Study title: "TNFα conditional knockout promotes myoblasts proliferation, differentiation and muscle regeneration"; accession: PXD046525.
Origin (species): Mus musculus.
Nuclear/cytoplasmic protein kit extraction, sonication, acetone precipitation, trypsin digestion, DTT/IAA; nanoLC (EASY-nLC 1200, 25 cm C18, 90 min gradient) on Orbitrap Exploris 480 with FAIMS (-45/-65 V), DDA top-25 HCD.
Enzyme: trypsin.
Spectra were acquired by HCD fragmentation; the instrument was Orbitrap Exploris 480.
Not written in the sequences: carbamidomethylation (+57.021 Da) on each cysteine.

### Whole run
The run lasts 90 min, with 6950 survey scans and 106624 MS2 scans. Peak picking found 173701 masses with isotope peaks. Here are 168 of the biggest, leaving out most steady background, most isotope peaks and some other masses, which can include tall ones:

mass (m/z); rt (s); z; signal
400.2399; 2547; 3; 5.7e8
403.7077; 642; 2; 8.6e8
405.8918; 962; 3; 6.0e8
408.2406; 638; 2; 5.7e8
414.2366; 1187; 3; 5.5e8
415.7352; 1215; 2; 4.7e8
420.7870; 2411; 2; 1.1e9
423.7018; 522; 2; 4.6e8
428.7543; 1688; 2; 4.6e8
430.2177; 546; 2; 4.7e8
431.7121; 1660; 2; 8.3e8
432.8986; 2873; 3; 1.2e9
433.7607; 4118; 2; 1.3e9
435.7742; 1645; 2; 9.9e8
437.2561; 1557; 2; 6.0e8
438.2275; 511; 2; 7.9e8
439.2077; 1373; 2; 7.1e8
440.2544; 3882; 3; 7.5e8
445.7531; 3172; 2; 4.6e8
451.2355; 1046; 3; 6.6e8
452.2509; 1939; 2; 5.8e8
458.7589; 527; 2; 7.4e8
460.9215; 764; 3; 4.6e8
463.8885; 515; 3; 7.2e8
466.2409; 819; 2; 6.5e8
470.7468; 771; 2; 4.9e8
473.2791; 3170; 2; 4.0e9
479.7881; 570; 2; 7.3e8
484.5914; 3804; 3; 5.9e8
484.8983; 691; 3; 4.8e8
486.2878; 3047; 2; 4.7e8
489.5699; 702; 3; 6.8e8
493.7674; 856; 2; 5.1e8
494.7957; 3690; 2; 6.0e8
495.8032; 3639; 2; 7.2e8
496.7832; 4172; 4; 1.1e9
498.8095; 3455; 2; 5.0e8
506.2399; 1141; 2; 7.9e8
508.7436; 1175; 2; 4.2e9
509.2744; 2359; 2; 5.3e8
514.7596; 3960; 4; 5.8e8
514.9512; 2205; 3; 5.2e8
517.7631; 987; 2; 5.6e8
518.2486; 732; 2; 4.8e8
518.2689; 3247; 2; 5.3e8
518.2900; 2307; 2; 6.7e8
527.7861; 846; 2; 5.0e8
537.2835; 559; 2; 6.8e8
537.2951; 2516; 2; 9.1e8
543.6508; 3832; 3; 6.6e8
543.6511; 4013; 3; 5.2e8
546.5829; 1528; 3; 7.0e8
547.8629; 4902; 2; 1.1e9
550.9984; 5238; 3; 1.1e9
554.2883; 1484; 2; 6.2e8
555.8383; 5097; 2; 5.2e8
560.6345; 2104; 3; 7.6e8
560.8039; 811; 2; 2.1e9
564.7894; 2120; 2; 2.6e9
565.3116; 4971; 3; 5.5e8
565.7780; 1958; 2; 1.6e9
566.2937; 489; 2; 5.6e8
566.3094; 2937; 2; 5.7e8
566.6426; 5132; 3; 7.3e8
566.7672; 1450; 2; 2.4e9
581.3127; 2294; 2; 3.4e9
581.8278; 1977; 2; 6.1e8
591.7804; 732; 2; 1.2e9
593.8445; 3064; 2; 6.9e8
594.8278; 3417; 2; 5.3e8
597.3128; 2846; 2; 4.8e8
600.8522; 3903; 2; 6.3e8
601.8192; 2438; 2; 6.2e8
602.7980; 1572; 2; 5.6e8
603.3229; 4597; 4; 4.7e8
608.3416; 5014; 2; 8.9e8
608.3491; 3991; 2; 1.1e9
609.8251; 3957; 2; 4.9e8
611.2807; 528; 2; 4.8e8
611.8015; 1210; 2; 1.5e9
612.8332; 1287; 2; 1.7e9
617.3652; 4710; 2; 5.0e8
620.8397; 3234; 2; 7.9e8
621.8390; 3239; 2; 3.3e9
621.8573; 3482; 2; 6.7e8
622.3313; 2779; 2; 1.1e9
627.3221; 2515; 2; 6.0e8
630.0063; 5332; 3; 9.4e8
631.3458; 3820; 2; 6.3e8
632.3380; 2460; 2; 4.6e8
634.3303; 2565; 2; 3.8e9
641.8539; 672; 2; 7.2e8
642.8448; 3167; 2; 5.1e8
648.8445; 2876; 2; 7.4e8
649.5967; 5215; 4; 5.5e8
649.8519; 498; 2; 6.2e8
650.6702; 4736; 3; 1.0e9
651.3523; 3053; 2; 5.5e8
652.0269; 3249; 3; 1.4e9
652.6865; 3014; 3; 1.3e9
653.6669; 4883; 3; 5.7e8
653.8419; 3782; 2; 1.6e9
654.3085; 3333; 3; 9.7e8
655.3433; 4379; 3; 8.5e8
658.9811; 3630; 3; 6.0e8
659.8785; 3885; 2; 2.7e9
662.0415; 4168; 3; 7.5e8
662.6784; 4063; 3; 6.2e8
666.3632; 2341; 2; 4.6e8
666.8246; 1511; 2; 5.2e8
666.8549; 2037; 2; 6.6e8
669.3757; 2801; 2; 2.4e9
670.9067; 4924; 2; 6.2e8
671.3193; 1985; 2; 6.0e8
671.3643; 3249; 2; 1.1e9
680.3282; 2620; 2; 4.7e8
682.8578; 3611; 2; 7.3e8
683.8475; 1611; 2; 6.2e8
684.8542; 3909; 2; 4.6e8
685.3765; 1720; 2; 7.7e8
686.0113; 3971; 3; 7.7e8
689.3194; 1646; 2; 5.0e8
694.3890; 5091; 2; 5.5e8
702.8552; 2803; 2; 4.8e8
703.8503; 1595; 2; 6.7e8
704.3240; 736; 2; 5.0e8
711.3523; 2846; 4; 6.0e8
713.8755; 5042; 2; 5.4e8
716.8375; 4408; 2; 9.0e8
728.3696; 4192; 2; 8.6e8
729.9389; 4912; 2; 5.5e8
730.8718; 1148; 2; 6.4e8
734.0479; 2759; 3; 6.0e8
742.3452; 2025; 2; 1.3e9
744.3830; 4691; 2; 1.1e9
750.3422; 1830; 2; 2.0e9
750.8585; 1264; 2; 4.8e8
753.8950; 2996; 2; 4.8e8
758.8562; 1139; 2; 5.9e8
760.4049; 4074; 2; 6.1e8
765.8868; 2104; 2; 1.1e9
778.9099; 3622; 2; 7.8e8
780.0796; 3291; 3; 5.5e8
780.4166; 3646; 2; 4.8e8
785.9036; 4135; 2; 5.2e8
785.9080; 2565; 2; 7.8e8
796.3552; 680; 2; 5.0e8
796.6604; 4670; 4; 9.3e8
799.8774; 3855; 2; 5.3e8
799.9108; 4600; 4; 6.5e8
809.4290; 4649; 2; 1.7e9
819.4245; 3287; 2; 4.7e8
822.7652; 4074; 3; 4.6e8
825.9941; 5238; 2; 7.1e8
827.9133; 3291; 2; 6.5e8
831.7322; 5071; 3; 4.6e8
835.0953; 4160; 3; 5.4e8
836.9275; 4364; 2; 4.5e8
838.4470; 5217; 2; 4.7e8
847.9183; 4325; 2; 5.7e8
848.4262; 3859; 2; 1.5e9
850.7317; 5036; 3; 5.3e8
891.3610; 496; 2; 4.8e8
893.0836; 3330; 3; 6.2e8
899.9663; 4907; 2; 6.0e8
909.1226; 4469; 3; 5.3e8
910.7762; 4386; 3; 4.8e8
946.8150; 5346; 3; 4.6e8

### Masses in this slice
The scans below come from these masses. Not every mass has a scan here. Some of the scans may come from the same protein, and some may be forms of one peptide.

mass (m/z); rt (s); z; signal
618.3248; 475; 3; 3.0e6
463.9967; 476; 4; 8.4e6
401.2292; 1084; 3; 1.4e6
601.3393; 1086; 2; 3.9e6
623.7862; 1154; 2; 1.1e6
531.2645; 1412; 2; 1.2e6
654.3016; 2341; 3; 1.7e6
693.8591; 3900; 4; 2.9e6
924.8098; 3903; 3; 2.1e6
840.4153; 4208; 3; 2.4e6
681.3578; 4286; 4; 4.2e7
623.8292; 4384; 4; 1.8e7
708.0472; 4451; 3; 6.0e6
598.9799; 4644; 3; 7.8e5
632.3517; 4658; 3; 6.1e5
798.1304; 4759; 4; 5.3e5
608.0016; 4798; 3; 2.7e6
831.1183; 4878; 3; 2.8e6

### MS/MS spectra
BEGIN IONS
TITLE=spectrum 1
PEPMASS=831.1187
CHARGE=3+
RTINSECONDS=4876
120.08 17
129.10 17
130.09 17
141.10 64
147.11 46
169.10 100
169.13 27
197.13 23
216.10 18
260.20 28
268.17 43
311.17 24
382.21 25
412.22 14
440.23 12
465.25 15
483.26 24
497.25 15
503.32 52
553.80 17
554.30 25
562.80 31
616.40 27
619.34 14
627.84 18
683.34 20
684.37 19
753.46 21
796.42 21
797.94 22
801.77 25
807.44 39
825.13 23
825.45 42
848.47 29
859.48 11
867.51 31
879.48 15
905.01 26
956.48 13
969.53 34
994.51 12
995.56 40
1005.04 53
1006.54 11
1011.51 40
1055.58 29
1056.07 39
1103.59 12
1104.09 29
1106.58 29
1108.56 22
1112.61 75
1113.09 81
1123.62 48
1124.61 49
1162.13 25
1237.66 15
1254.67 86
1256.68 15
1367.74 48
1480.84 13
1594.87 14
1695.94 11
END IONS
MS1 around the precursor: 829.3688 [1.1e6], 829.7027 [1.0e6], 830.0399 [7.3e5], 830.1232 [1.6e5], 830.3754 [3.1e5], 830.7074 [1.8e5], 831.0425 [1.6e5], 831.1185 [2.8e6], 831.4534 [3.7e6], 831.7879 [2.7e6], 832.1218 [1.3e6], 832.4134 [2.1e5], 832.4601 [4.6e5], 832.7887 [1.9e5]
Explained peaks:
129.10  y1-18
130.09  y1-17
141.10  a2
147.11  y1
169.10  b2
169.13  internal PV-28
197.13  internal PV
216.10  internal NT
260.20  y2
268.17  b3
311.17  internal PVN
382.21  b4
412.22  internal PVNT
465.25  b5-18
483.26  b5
503.32  y5
553.80  y10-17^2
554.30  b6
616.40  y6
627.84  y11^2
683.34  b7
684.37  y12^2
753.46  y7
796.42  b8
797.94  y14^2
807.44  y22^3
825.45  prec-17^3
848.47  y15^2
867.51  y8
905.01  y16^2
969.53  y17^2
995.56  y9
1005.04  y18^2
1011.51  b10
1055.58  y19^2
1103.59  y20-18^2
1104.09  y20-17^2
1106.58  b11-18
1112.61  y20^2
1123.62  y10
1124.61  b11
1162.13  y21^2
1254.67  y11
1367.74  y12
1480.84  y13
1594.87  y14
1695.94  y15
Peptide matches:
* APVNTAELTNLLMQQNHIGSVIK, strong
* PAVNTAELTNLLMQQNHIGSVIK, very weak
These differ by one swap of neighbours.

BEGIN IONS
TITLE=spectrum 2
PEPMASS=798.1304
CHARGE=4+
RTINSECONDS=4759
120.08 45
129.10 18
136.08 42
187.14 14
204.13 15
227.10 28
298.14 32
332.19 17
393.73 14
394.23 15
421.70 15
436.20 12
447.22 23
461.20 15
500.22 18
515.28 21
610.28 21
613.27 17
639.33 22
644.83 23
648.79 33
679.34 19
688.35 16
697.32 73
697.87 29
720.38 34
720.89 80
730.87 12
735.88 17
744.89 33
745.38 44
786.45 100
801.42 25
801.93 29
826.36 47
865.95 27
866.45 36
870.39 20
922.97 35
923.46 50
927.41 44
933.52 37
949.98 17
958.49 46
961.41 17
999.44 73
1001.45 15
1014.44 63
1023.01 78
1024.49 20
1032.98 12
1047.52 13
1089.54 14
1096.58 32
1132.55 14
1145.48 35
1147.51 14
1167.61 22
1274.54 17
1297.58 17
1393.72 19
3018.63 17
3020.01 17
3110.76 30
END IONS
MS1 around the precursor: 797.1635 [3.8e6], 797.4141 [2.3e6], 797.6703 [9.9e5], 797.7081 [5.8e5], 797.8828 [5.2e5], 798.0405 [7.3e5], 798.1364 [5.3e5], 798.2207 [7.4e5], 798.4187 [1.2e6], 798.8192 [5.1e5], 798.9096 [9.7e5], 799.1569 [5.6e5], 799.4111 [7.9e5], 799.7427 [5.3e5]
Explained peaks:
120.08  imm F
129.10  y1-18
136.08  imm Y
204.13  y2
332.19  y3
447.22  y4
515.28  b9^2
610.28  y5
639.33  b17^3
644.83  b11^2
679.34  b12-18^2
688.35  b12^2
697.32  y6
735.88  b13-18^2
744.89  b13^2
801.42  b14^2
801.93  b14^2+i
826.36  y7
865.95  b15^2
866.45  b15^2+i
922.97  b16^2
927.41  y8
949.98  b17-17^2
958.49  b17^2
1014.44  y9
1023.01  b18^2
1145.48  y10
Peptide matches:
* KRPNLFASDMQSLLENAEMSTESYDQGK, very strong

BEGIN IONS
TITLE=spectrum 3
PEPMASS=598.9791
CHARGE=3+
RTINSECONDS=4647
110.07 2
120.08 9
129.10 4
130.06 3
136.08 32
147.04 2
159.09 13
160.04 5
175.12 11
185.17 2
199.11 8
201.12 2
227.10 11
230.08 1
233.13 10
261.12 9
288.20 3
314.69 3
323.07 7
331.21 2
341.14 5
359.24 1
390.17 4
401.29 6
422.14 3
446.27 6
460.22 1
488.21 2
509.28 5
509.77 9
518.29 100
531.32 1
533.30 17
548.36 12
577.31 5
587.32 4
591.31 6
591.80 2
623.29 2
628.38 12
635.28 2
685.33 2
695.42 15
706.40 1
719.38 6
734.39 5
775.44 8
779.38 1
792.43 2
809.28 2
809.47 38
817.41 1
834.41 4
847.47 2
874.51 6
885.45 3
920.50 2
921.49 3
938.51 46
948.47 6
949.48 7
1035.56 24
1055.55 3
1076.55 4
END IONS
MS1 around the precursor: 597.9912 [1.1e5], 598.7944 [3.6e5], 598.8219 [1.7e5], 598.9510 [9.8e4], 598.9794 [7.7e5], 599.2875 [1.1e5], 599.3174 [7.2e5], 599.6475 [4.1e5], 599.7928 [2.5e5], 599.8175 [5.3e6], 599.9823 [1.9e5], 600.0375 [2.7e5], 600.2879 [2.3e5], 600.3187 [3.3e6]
Explained peaks:
120.08  imm F
159.09  imm W
175.12  y1
359.24  y3
446.27  y4
533.30  y5
587.32  b5
719.38  y6
734.39  b6
834.41  y7
847.47  b7
1076.55  b9
Peptide matches:
* KVVEMFLNDWSSIAR, very strong
Likely interfering peptide: YPENFFLLR/2 at m/z 599.82, with b2 261.12, y2 288.20, b3 390.17, y3 401.29, y4 548.36, y5 695.42, y6 809.47, y7 938.51, y8 1035.56

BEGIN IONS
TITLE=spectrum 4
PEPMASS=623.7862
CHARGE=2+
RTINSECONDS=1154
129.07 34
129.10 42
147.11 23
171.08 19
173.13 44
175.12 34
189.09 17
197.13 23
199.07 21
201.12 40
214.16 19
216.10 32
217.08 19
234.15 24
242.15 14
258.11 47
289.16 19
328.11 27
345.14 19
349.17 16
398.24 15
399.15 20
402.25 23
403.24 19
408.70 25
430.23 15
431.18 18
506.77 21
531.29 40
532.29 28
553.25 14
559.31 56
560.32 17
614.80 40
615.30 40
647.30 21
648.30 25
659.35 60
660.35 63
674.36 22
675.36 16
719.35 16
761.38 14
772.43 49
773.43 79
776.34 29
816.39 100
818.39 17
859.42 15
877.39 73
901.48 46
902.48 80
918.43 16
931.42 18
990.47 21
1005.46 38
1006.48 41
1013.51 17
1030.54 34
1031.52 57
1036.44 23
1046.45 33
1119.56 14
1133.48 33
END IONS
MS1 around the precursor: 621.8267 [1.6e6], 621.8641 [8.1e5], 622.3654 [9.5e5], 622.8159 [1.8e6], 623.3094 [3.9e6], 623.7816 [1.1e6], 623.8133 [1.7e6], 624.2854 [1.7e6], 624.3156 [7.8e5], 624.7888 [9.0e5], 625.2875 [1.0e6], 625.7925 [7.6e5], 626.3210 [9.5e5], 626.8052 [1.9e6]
Explained peaks:
129.10  y1-18
147.11  y1
173.13  a2
201.12  b2
234.15  y2
328.11  internal DDP
349.17  y3
408.70  y7^2
431.18  b4
559.31  y5
719.35  y6
816.39  y7
931.42  y8
1046.45  y9
1133.48  y10
Peptide matches:
* LSDDPCPIDSK, very strong

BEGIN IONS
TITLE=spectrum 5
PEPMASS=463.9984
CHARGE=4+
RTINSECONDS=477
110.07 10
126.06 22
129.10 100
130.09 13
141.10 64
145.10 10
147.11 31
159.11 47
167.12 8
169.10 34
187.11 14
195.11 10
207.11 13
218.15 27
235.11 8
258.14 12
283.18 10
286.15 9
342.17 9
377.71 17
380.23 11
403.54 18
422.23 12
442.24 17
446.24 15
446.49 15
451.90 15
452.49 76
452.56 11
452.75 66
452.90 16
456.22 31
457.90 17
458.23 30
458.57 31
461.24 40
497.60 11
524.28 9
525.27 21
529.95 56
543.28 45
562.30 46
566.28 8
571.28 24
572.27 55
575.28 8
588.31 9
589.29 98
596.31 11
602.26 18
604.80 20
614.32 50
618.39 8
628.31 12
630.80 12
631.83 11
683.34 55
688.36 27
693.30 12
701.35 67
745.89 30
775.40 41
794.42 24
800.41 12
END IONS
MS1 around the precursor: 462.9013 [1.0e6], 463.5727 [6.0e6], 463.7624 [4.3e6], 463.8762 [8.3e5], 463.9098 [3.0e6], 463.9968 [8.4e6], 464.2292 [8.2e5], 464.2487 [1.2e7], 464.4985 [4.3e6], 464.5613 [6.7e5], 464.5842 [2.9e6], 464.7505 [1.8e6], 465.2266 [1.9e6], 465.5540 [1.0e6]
Explained peaks:
110.07  imm H
129.10  y1-18
130.09  y1-17
141.10  a2
147.11  y1
169.10  b2
258.14  y2-17
283.18  internal PGK
380.23  internal PPGK
403.54  y11^3
446.24  y12^3
497.60  y14^3
529.95  y15^3
562.30  y16^3
604.80  y11^2
628.31  y5
688.36  y13-18^2
745.89  y14^2
794.42  y15^2
Peptide matches:
* APPPPGKPAAQNVHSEQK, strong

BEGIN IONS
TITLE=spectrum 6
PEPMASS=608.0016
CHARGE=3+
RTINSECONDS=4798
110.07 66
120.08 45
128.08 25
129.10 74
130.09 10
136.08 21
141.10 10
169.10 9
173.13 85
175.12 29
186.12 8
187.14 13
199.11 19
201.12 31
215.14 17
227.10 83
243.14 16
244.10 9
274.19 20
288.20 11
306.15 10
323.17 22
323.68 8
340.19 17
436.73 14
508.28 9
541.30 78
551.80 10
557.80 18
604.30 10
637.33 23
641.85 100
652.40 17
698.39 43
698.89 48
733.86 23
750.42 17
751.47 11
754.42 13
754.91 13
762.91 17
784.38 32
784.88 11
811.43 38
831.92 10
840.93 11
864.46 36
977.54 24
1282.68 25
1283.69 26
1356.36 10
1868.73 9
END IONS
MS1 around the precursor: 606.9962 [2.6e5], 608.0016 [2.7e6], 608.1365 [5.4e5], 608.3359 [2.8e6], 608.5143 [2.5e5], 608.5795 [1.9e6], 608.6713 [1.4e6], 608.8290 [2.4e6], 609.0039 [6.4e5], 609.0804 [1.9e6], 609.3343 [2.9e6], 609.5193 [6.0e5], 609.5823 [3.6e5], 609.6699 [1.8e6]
Explained peaks:
110.07  imm H
120.08  imm F
141.10  internal PA-28
169.10  internal PA
173.13  a2
175.12  y1
199.11  internal PE-28
201.12  b2
215.14  internal EI-28
227.10  internal PE
243.14  internal EI
274.19  y2
340.19  internal LPE
508.28  internal PEIPA
541.30  y14^3
557.80  y9^2
637.33  y5
641.85  y11^2
698.39  y12^2
698.89  y12^2+i
750.42  y6
762.91  y13^2
811.43  y14^2
864.46  y7
977.54  y8
1282.68  y11
1283.69  y11+i
Peptide matches:
* SLPEIPAHLNIFSEVR, very strong

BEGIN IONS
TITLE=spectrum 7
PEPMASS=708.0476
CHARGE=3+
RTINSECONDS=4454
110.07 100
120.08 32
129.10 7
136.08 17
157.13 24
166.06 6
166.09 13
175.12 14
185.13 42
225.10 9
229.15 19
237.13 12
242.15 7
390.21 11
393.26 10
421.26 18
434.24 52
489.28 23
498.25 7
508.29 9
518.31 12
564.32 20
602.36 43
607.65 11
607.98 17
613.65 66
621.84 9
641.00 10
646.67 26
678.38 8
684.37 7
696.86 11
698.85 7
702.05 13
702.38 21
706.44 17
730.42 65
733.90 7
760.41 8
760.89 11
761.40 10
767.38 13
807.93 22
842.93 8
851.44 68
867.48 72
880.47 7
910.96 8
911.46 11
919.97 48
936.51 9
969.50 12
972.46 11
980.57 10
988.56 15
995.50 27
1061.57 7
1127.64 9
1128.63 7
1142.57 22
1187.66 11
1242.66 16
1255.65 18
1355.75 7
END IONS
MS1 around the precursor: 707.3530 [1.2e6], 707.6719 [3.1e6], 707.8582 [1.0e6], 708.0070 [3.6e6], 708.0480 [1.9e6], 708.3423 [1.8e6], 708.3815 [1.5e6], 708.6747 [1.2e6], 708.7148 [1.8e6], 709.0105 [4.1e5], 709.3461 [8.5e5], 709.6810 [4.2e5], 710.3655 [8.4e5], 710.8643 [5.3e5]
Explained peaks:
110.07  imm H
120.08  imm F
157.13  a2
175.12  y1
185.13  b2
225.10  internal HS
237.13  internal VH
242.15  internal QI
390.21  y3
393.26  a4
421.26  b4
434.24  y7^2
489.28  y4
498.25  b9^2
508.29  b5
564.32  y9^2
602.36  y5
613.65  y15^3
621.84  y10^2
646.67  y16^3
678.38  y11^2
684.37  y17^3
696.86  b12^2
702.05  prec-18^3
702.38  prec-17^3
730.42  y6
733.90  y12-17^2
760.89  b13^2
767.38  b7
807.93  y13^2
842.93  y14-17^2
851.44  y14^2
867.48  y7
880.47  b8
910.96  y15-18^2
911.46  y15-17^2
919.97  y15^2
969.50  y16^2
980.57  y8
995.50  b9
1061.57  prec^2
1127.64  y9
1142.57  b10
1242.66  y10
1255.65  b11
1355.75  y11
Peptide matches:
* ALVHSMQIDFIHQLVQSR, very strong

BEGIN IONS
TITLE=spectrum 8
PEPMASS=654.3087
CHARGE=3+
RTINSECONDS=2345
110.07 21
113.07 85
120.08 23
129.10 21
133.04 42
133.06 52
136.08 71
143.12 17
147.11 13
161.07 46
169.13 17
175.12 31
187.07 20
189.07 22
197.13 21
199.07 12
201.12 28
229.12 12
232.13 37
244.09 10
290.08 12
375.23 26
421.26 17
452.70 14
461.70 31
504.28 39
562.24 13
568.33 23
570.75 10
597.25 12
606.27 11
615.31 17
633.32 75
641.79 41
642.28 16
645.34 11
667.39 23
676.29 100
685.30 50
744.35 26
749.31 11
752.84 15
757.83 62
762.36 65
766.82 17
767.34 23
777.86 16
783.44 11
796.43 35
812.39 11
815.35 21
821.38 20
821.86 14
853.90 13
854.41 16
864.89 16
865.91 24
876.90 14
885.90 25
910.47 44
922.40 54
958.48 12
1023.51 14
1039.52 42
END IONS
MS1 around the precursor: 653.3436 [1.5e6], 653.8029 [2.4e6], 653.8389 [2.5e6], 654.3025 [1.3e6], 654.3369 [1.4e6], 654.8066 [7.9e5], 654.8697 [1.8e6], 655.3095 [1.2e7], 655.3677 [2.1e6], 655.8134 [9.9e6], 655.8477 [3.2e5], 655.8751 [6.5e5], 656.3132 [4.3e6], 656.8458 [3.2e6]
Explained peaks:
110.07  imm H
120.08  imm F
133.04  imm C(cam)
143.12  a2
175.12  y1
375.23  y3
421.26  b4
452.70  y7-18^2
461.70  y7^2
504.28  y4
568.33  b5
615.31  y5-18
633.32  y5
667.39  b6
744.35  y6-18
762.36  y6
796.43  b7
910.47  b9
922.40  y7
1039.52  b10
Peptide matches:
* AVLHFVEGGECEEETVR, very strong

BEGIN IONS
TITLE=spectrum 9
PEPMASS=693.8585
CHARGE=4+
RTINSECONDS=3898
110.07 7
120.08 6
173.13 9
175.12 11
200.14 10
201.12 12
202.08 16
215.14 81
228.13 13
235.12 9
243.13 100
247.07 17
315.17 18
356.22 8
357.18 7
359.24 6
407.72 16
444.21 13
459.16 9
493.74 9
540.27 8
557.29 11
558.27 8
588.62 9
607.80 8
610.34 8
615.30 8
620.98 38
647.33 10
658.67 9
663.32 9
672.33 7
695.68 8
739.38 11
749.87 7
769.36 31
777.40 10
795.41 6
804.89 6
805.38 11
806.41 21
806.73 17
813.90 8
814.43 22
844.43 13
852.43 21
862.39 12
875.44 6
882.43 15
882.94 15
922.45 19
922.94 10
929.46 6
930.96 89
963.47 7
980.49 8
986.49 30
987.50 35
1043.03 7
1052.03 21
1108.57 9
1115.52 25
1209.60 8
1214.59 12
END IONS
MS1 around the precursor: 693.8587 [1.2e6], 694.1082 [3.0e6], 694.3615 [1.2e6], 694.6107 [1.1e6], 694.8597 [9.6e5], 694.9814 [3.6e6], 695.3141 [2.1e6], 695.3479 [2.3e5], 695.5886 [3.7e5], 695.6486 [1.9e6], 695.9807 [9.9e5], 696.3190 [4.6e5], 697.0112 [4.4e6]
Explained peaks:
110.07  imm H
120.08  imm F
173.13  internal LS-28
175.12  y1
200.14  internal NL-28
201.12  internal LS
202.08  internal SN
215.14  a2
228.13  internal NL
235.12  internal PH
243.13  b2
315.17  internal LSN
356.22  b3
357.18  internal NLE
359.24  y3
407.72  y7^2
444.21  internal ELSN
493.74  y9^2
540.27  b5-17
557.29  b5
558.27  y10^2
588.62  y16^3
607.80  y11^2
610.34  y5
620.98  y17^3
647.33  internal PHQGVQ
658.67  y18^3
663.32  y12-17^2
739.38  y20^3
749.87  y14^2
777.40  y21^3
805.38  b22^3
806.41  y22^3
813.90  y15^2
814.43  y7
882.43  y16^2
922.45  y17-17^2
929.46  y8
930.96  y17^2
986.49  y9
987.50  y18^2
1052.03  y19^2
1108.57  y20^2
1115.52  y10
1214.59  y11
Peptide matches:
* LELSNLEIPHQGVQVEGDGFNHAIR, very strong

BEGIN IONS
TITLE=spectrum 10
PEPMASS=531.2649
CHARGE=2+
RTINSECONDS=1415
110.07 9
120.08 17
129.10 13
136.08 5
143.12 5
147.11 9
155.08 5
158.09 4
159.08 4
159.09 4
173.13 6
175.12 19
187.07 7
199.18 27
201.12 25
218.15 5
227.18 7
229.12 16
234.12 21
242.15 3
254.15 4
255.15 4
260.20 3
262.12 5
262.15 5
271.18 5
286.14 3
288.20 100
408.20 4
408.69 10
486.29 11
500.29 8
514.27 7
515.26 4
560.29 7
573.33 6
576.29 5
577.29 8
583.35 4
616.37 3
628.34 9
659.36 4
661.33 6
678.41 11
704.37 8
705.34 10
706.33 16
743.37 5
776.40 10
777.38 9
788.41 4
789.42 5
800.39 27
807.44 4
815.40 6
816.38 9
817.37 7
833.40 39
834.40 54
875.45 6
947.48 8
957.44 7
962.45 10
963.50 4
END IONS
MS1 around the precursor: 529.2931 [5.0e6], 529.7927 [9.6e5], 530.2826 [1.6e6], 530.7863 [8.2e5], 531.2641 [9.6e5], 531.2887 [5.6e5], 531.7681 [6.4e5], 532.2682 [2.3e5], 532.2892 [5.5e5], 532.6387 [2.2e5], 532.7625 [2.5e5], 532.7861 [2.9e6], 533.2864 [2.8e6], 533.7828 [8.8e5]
Explained peaks:
129.10  y1-18
147.11  y1
201.12  a2
229.12  b2
260.20  y2
408.20  y7-18^2
408.69  y7-17^2
486.29  y4
573.33  y5
704.37  y6
815.40  y7-18
816.38  y7-17
833.40  y7
962.45  y8
Peptide matches:
* VEEMSPELK, very strong
Likely interfering peptide: NFGDQPDIR/2 at m/z 531.25, with y1 175.12, b2 262.12, y2 288.20, y4 500.29, y5 628.34, y6 743.37, y7 800.39

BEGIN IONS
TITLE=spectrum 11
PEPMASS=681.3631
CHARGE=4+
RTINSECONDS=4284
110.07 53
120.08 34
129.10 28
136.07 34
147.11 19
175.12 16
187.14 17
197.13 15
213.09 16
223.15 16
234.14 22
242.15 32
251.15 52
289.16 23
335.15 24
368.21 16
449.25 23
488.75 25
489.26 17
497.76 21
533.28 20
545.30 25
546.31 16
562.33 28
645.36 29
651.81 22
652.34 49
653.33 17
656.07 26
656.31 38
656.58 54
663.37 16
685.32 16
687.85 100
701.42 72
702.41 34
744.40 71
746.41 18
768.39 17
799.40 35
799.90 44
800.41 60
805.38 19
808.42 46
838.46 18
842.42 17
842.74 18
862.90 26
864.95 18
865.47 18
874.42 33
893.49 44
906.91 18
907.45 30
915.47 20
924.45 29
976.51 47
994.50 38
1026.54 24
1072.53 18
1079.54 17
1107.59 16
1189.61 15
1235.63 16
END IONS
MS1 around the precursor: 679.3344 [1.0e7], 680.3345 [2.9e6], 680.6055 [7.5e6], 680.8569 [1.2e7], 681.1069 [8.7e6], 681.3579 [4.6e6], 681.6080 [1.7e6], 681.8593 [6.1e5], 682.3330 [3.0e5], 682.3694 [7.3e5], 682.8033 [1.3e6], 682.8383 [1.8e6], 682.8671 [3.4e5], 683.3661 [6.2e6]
Explained peaks:
110.07  imm H
129.10  y1-18
136.07  imm Y
147.11  y1
223.15  a2
234.14  y2
242.15  internal LQ
251.15  b2
449.25  b4
488.75  b9-18^2
497.76  b9^2
545.30  b10-18^2
562.33  b5
645.36  b6-18
652.34  y12^2
663.37  b6
687.85  y13^2
701.42  y7
744.40  y14^2
746.41  b7-18
799.40  y15-18^2
799.90  y15-17^2
808.42  y15^2
838.46  y8
864.95  y16^2
865.47  a8
893.49  b8
915.47  y17^2
976.51  b9-18
994.50  b9
1026.54  y10
1072.53  y20-17^2
1107.59  b10
1189.61  y11
Peptide matches:
* HLPTITTETLQLANYSTHPIGSLSK, strong

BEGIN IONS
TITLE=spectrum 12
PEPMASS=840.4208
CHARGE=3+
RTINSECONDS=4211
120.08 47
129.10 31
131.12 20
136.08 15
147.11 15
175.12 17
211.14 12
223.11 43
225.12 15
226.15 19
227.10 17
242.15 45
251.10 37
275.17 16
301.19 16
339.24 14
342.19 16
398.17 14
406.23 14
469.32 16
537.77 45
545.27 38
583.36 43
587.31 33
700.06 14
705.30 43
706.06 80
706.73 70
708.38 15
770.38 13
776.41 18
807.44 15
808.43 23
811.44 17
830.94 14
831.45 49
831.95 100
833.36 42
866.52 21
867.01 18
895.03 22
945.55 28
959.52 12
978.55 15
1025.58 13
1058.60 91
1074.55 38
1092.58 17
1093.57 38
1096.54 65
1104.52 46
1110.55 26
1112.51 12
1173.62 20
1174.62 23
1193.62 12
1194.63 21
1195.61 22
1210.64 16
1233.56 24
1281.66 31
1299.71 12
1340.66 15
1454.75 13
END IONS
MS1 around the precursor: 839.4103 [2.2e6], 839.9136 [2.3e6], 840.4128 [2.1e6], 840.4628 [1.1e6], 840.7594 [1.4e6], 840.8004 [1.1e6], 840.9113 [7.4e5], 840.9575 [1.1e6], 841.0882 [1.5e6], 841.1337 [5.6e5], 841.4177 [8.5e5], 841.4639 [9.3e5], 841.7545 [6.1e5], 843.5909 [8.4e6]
Explained peaks:
175.12  y1
537.77  b9^2
545.27  y5
587.31  b10^2
705.30  y6
708.38  b12^2
833.36  y7
959.52  b8
1074.55  b9
1104.52  y10
1173.62  b10
1174.62  b10+i
1233.56  y11
1454.75  b13-18
Peptide matches:
* MHHVLLEVDVLEGTLQCPESGR, strong

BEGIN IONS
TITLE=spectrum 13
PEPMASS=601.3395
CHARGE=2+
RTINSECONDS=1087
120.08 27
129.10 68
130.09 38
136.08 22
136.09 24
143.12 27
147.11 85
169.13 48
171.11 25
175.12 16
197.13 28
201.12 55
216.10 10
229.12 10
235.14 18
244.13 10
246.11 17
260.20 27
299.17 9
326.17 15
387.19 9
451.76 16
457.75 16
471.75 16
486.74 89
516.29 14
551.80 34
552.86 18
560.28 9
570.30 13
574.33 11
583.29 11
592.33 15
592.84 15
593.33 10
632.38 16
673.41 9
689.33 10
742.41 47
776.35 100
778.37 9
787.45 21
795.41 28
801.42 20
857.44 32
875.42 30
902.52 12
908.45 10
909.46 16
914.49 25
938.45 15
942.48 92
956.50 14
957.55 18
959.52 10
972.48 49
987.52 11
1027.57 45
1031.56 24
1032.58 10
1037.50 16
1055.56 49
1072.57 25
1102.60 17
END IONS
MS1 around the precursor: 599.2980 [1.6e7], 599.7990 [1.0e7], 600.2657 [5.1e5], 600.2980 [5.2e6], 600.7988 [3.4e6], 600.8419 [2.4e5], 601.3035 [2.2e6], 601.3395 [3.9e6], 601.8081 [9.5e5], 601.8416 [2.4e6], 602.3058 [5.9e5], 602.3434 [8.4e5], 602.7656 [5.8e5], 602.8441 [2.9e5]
Explained peaks:
120.08  imm F
129.10  y1-18
130.09  y1-17
143.12  a2
147.11  y1
171.11  b2
260.20  y2
451.76  y8^2
471.75  b9^2
516.29  y9^2
551.80  y10^2
570.30  b5
592.33  prec-18^2
592.84  prec-17^2
632.38  y6
795.41  b8
902.52  y8
914.49  a9
942.48  b9
1027.57  a10
1031.56  y9
1055.56  b10
1102.60  y10
Peptide matches:
* VAENRPGAFIK, very strong

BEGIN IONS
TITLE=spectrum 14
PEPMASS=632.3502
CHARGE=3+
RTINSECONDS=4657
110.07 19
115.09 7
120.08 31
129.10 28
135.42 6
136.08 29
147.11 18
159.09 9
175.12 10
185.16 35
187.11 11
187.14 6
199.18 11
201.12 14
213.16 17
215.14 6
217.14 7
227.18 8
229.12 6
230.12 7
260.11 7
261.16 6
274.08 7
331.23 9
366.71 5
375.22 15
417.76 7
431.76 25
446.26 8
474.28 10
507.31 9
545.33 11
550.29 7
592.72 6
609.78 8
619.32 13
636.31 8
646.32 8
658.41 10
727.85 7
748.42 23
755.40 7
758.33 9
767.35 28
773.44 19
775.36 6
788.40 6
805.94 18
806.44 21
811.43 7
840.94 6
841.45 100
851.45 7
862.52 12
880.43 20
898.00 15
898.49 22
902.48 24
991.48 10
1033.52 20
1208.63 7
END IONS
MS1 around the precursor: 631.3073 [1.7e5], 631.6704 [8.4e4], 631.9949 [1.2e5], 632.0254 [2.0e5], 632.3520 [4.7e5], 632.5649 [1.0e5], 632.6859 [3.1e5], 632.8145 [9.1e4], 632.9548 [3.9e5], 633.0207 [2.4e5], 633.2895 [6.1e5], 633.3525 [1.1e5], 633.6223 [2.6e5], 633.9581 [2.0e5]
Explained peaks:
110.07  imm H
129.10  y1-18
147.11  y1
201.12  y2-17
331.23  y3
366.71  b6-17^2
375.22  b6^2
431.76  b7^2
446.26  y4
507.31  b4
545.33  y5
619.32  b10^2
658.41  y6
773.44  y7
862.52  b7
902.48  y8
1033.52  y9
Peptide matches:
* KLQHLELMEDIVDLAK, very strong
Likely interfering peptide: AAQTAEDAMQIMEQMTK/3 at m/z 632.96, with y5 636.31, b8 758.33, y6 767.35, y7 880.43

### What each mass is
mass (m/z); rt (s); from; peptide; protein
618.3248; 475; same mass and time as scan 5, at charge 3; APPPPGKPAAQNVHSEQK; Cobl
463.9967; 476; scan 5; APPPPGKPAAQNVHSEQK; Cobl
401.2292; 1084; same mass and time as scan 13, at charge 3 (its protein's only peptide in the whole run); VAENRPGAFIK; Prnd (rests on one peptide)
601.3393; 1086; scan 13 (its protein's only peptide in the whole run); VAENRPGAFIK; Prnd (rests on one peptide)
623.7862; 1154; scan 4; LSDDPCPIDSK; Med14
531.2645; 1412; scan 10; VEEMSPELK; Usp34
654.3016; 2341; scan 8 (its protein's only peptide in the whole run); AVLHFVEGGECEEETVR; Ifrd2 (rests on one peptide)
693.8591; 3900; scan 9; LELSNLEIPHQGVQVEGDGFNHAIR; Med14
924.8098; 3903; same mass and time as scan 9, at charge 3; LELSNLEIPHQGVQVEGDGFNHAIR; Med14
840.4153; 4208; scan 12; MHHVLLEVDVLEGTLQCPESGR; Trmt112
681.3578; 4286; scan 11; HLPTITTETLQLANYSTHPIGSLSK; Med14
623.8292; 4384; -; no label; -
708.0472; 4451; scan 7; ALVHSMQIDFIHQLVQSR; Med14
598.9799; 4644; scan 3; KVVEMFLNDWSSIAR; Med14
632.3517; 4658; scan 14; KLQHLELMEDIVDLAK; Ttc3
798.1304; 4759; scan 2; KRPNLFASDMQSLLENAEMSTESYDQGK; Gnl2
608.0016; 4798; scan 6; SLPEIPAHLNIFSEVR; Med14
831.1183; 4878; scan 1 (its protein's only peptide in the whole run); APVNTAELTNLLMQQNHIGSVIK; Bccip (rests on one peptide)

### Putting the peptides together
- Scans 3, 4, 6, 7, 9 and 11: 6 peptides of Mediator of RNA polymerase II transcription subunit 14 (Med14, A2ABV5). These scans cover residues 270-287, 517-541, 622-632, 665-689, 767-781 and 792-807 of its 1459 residues.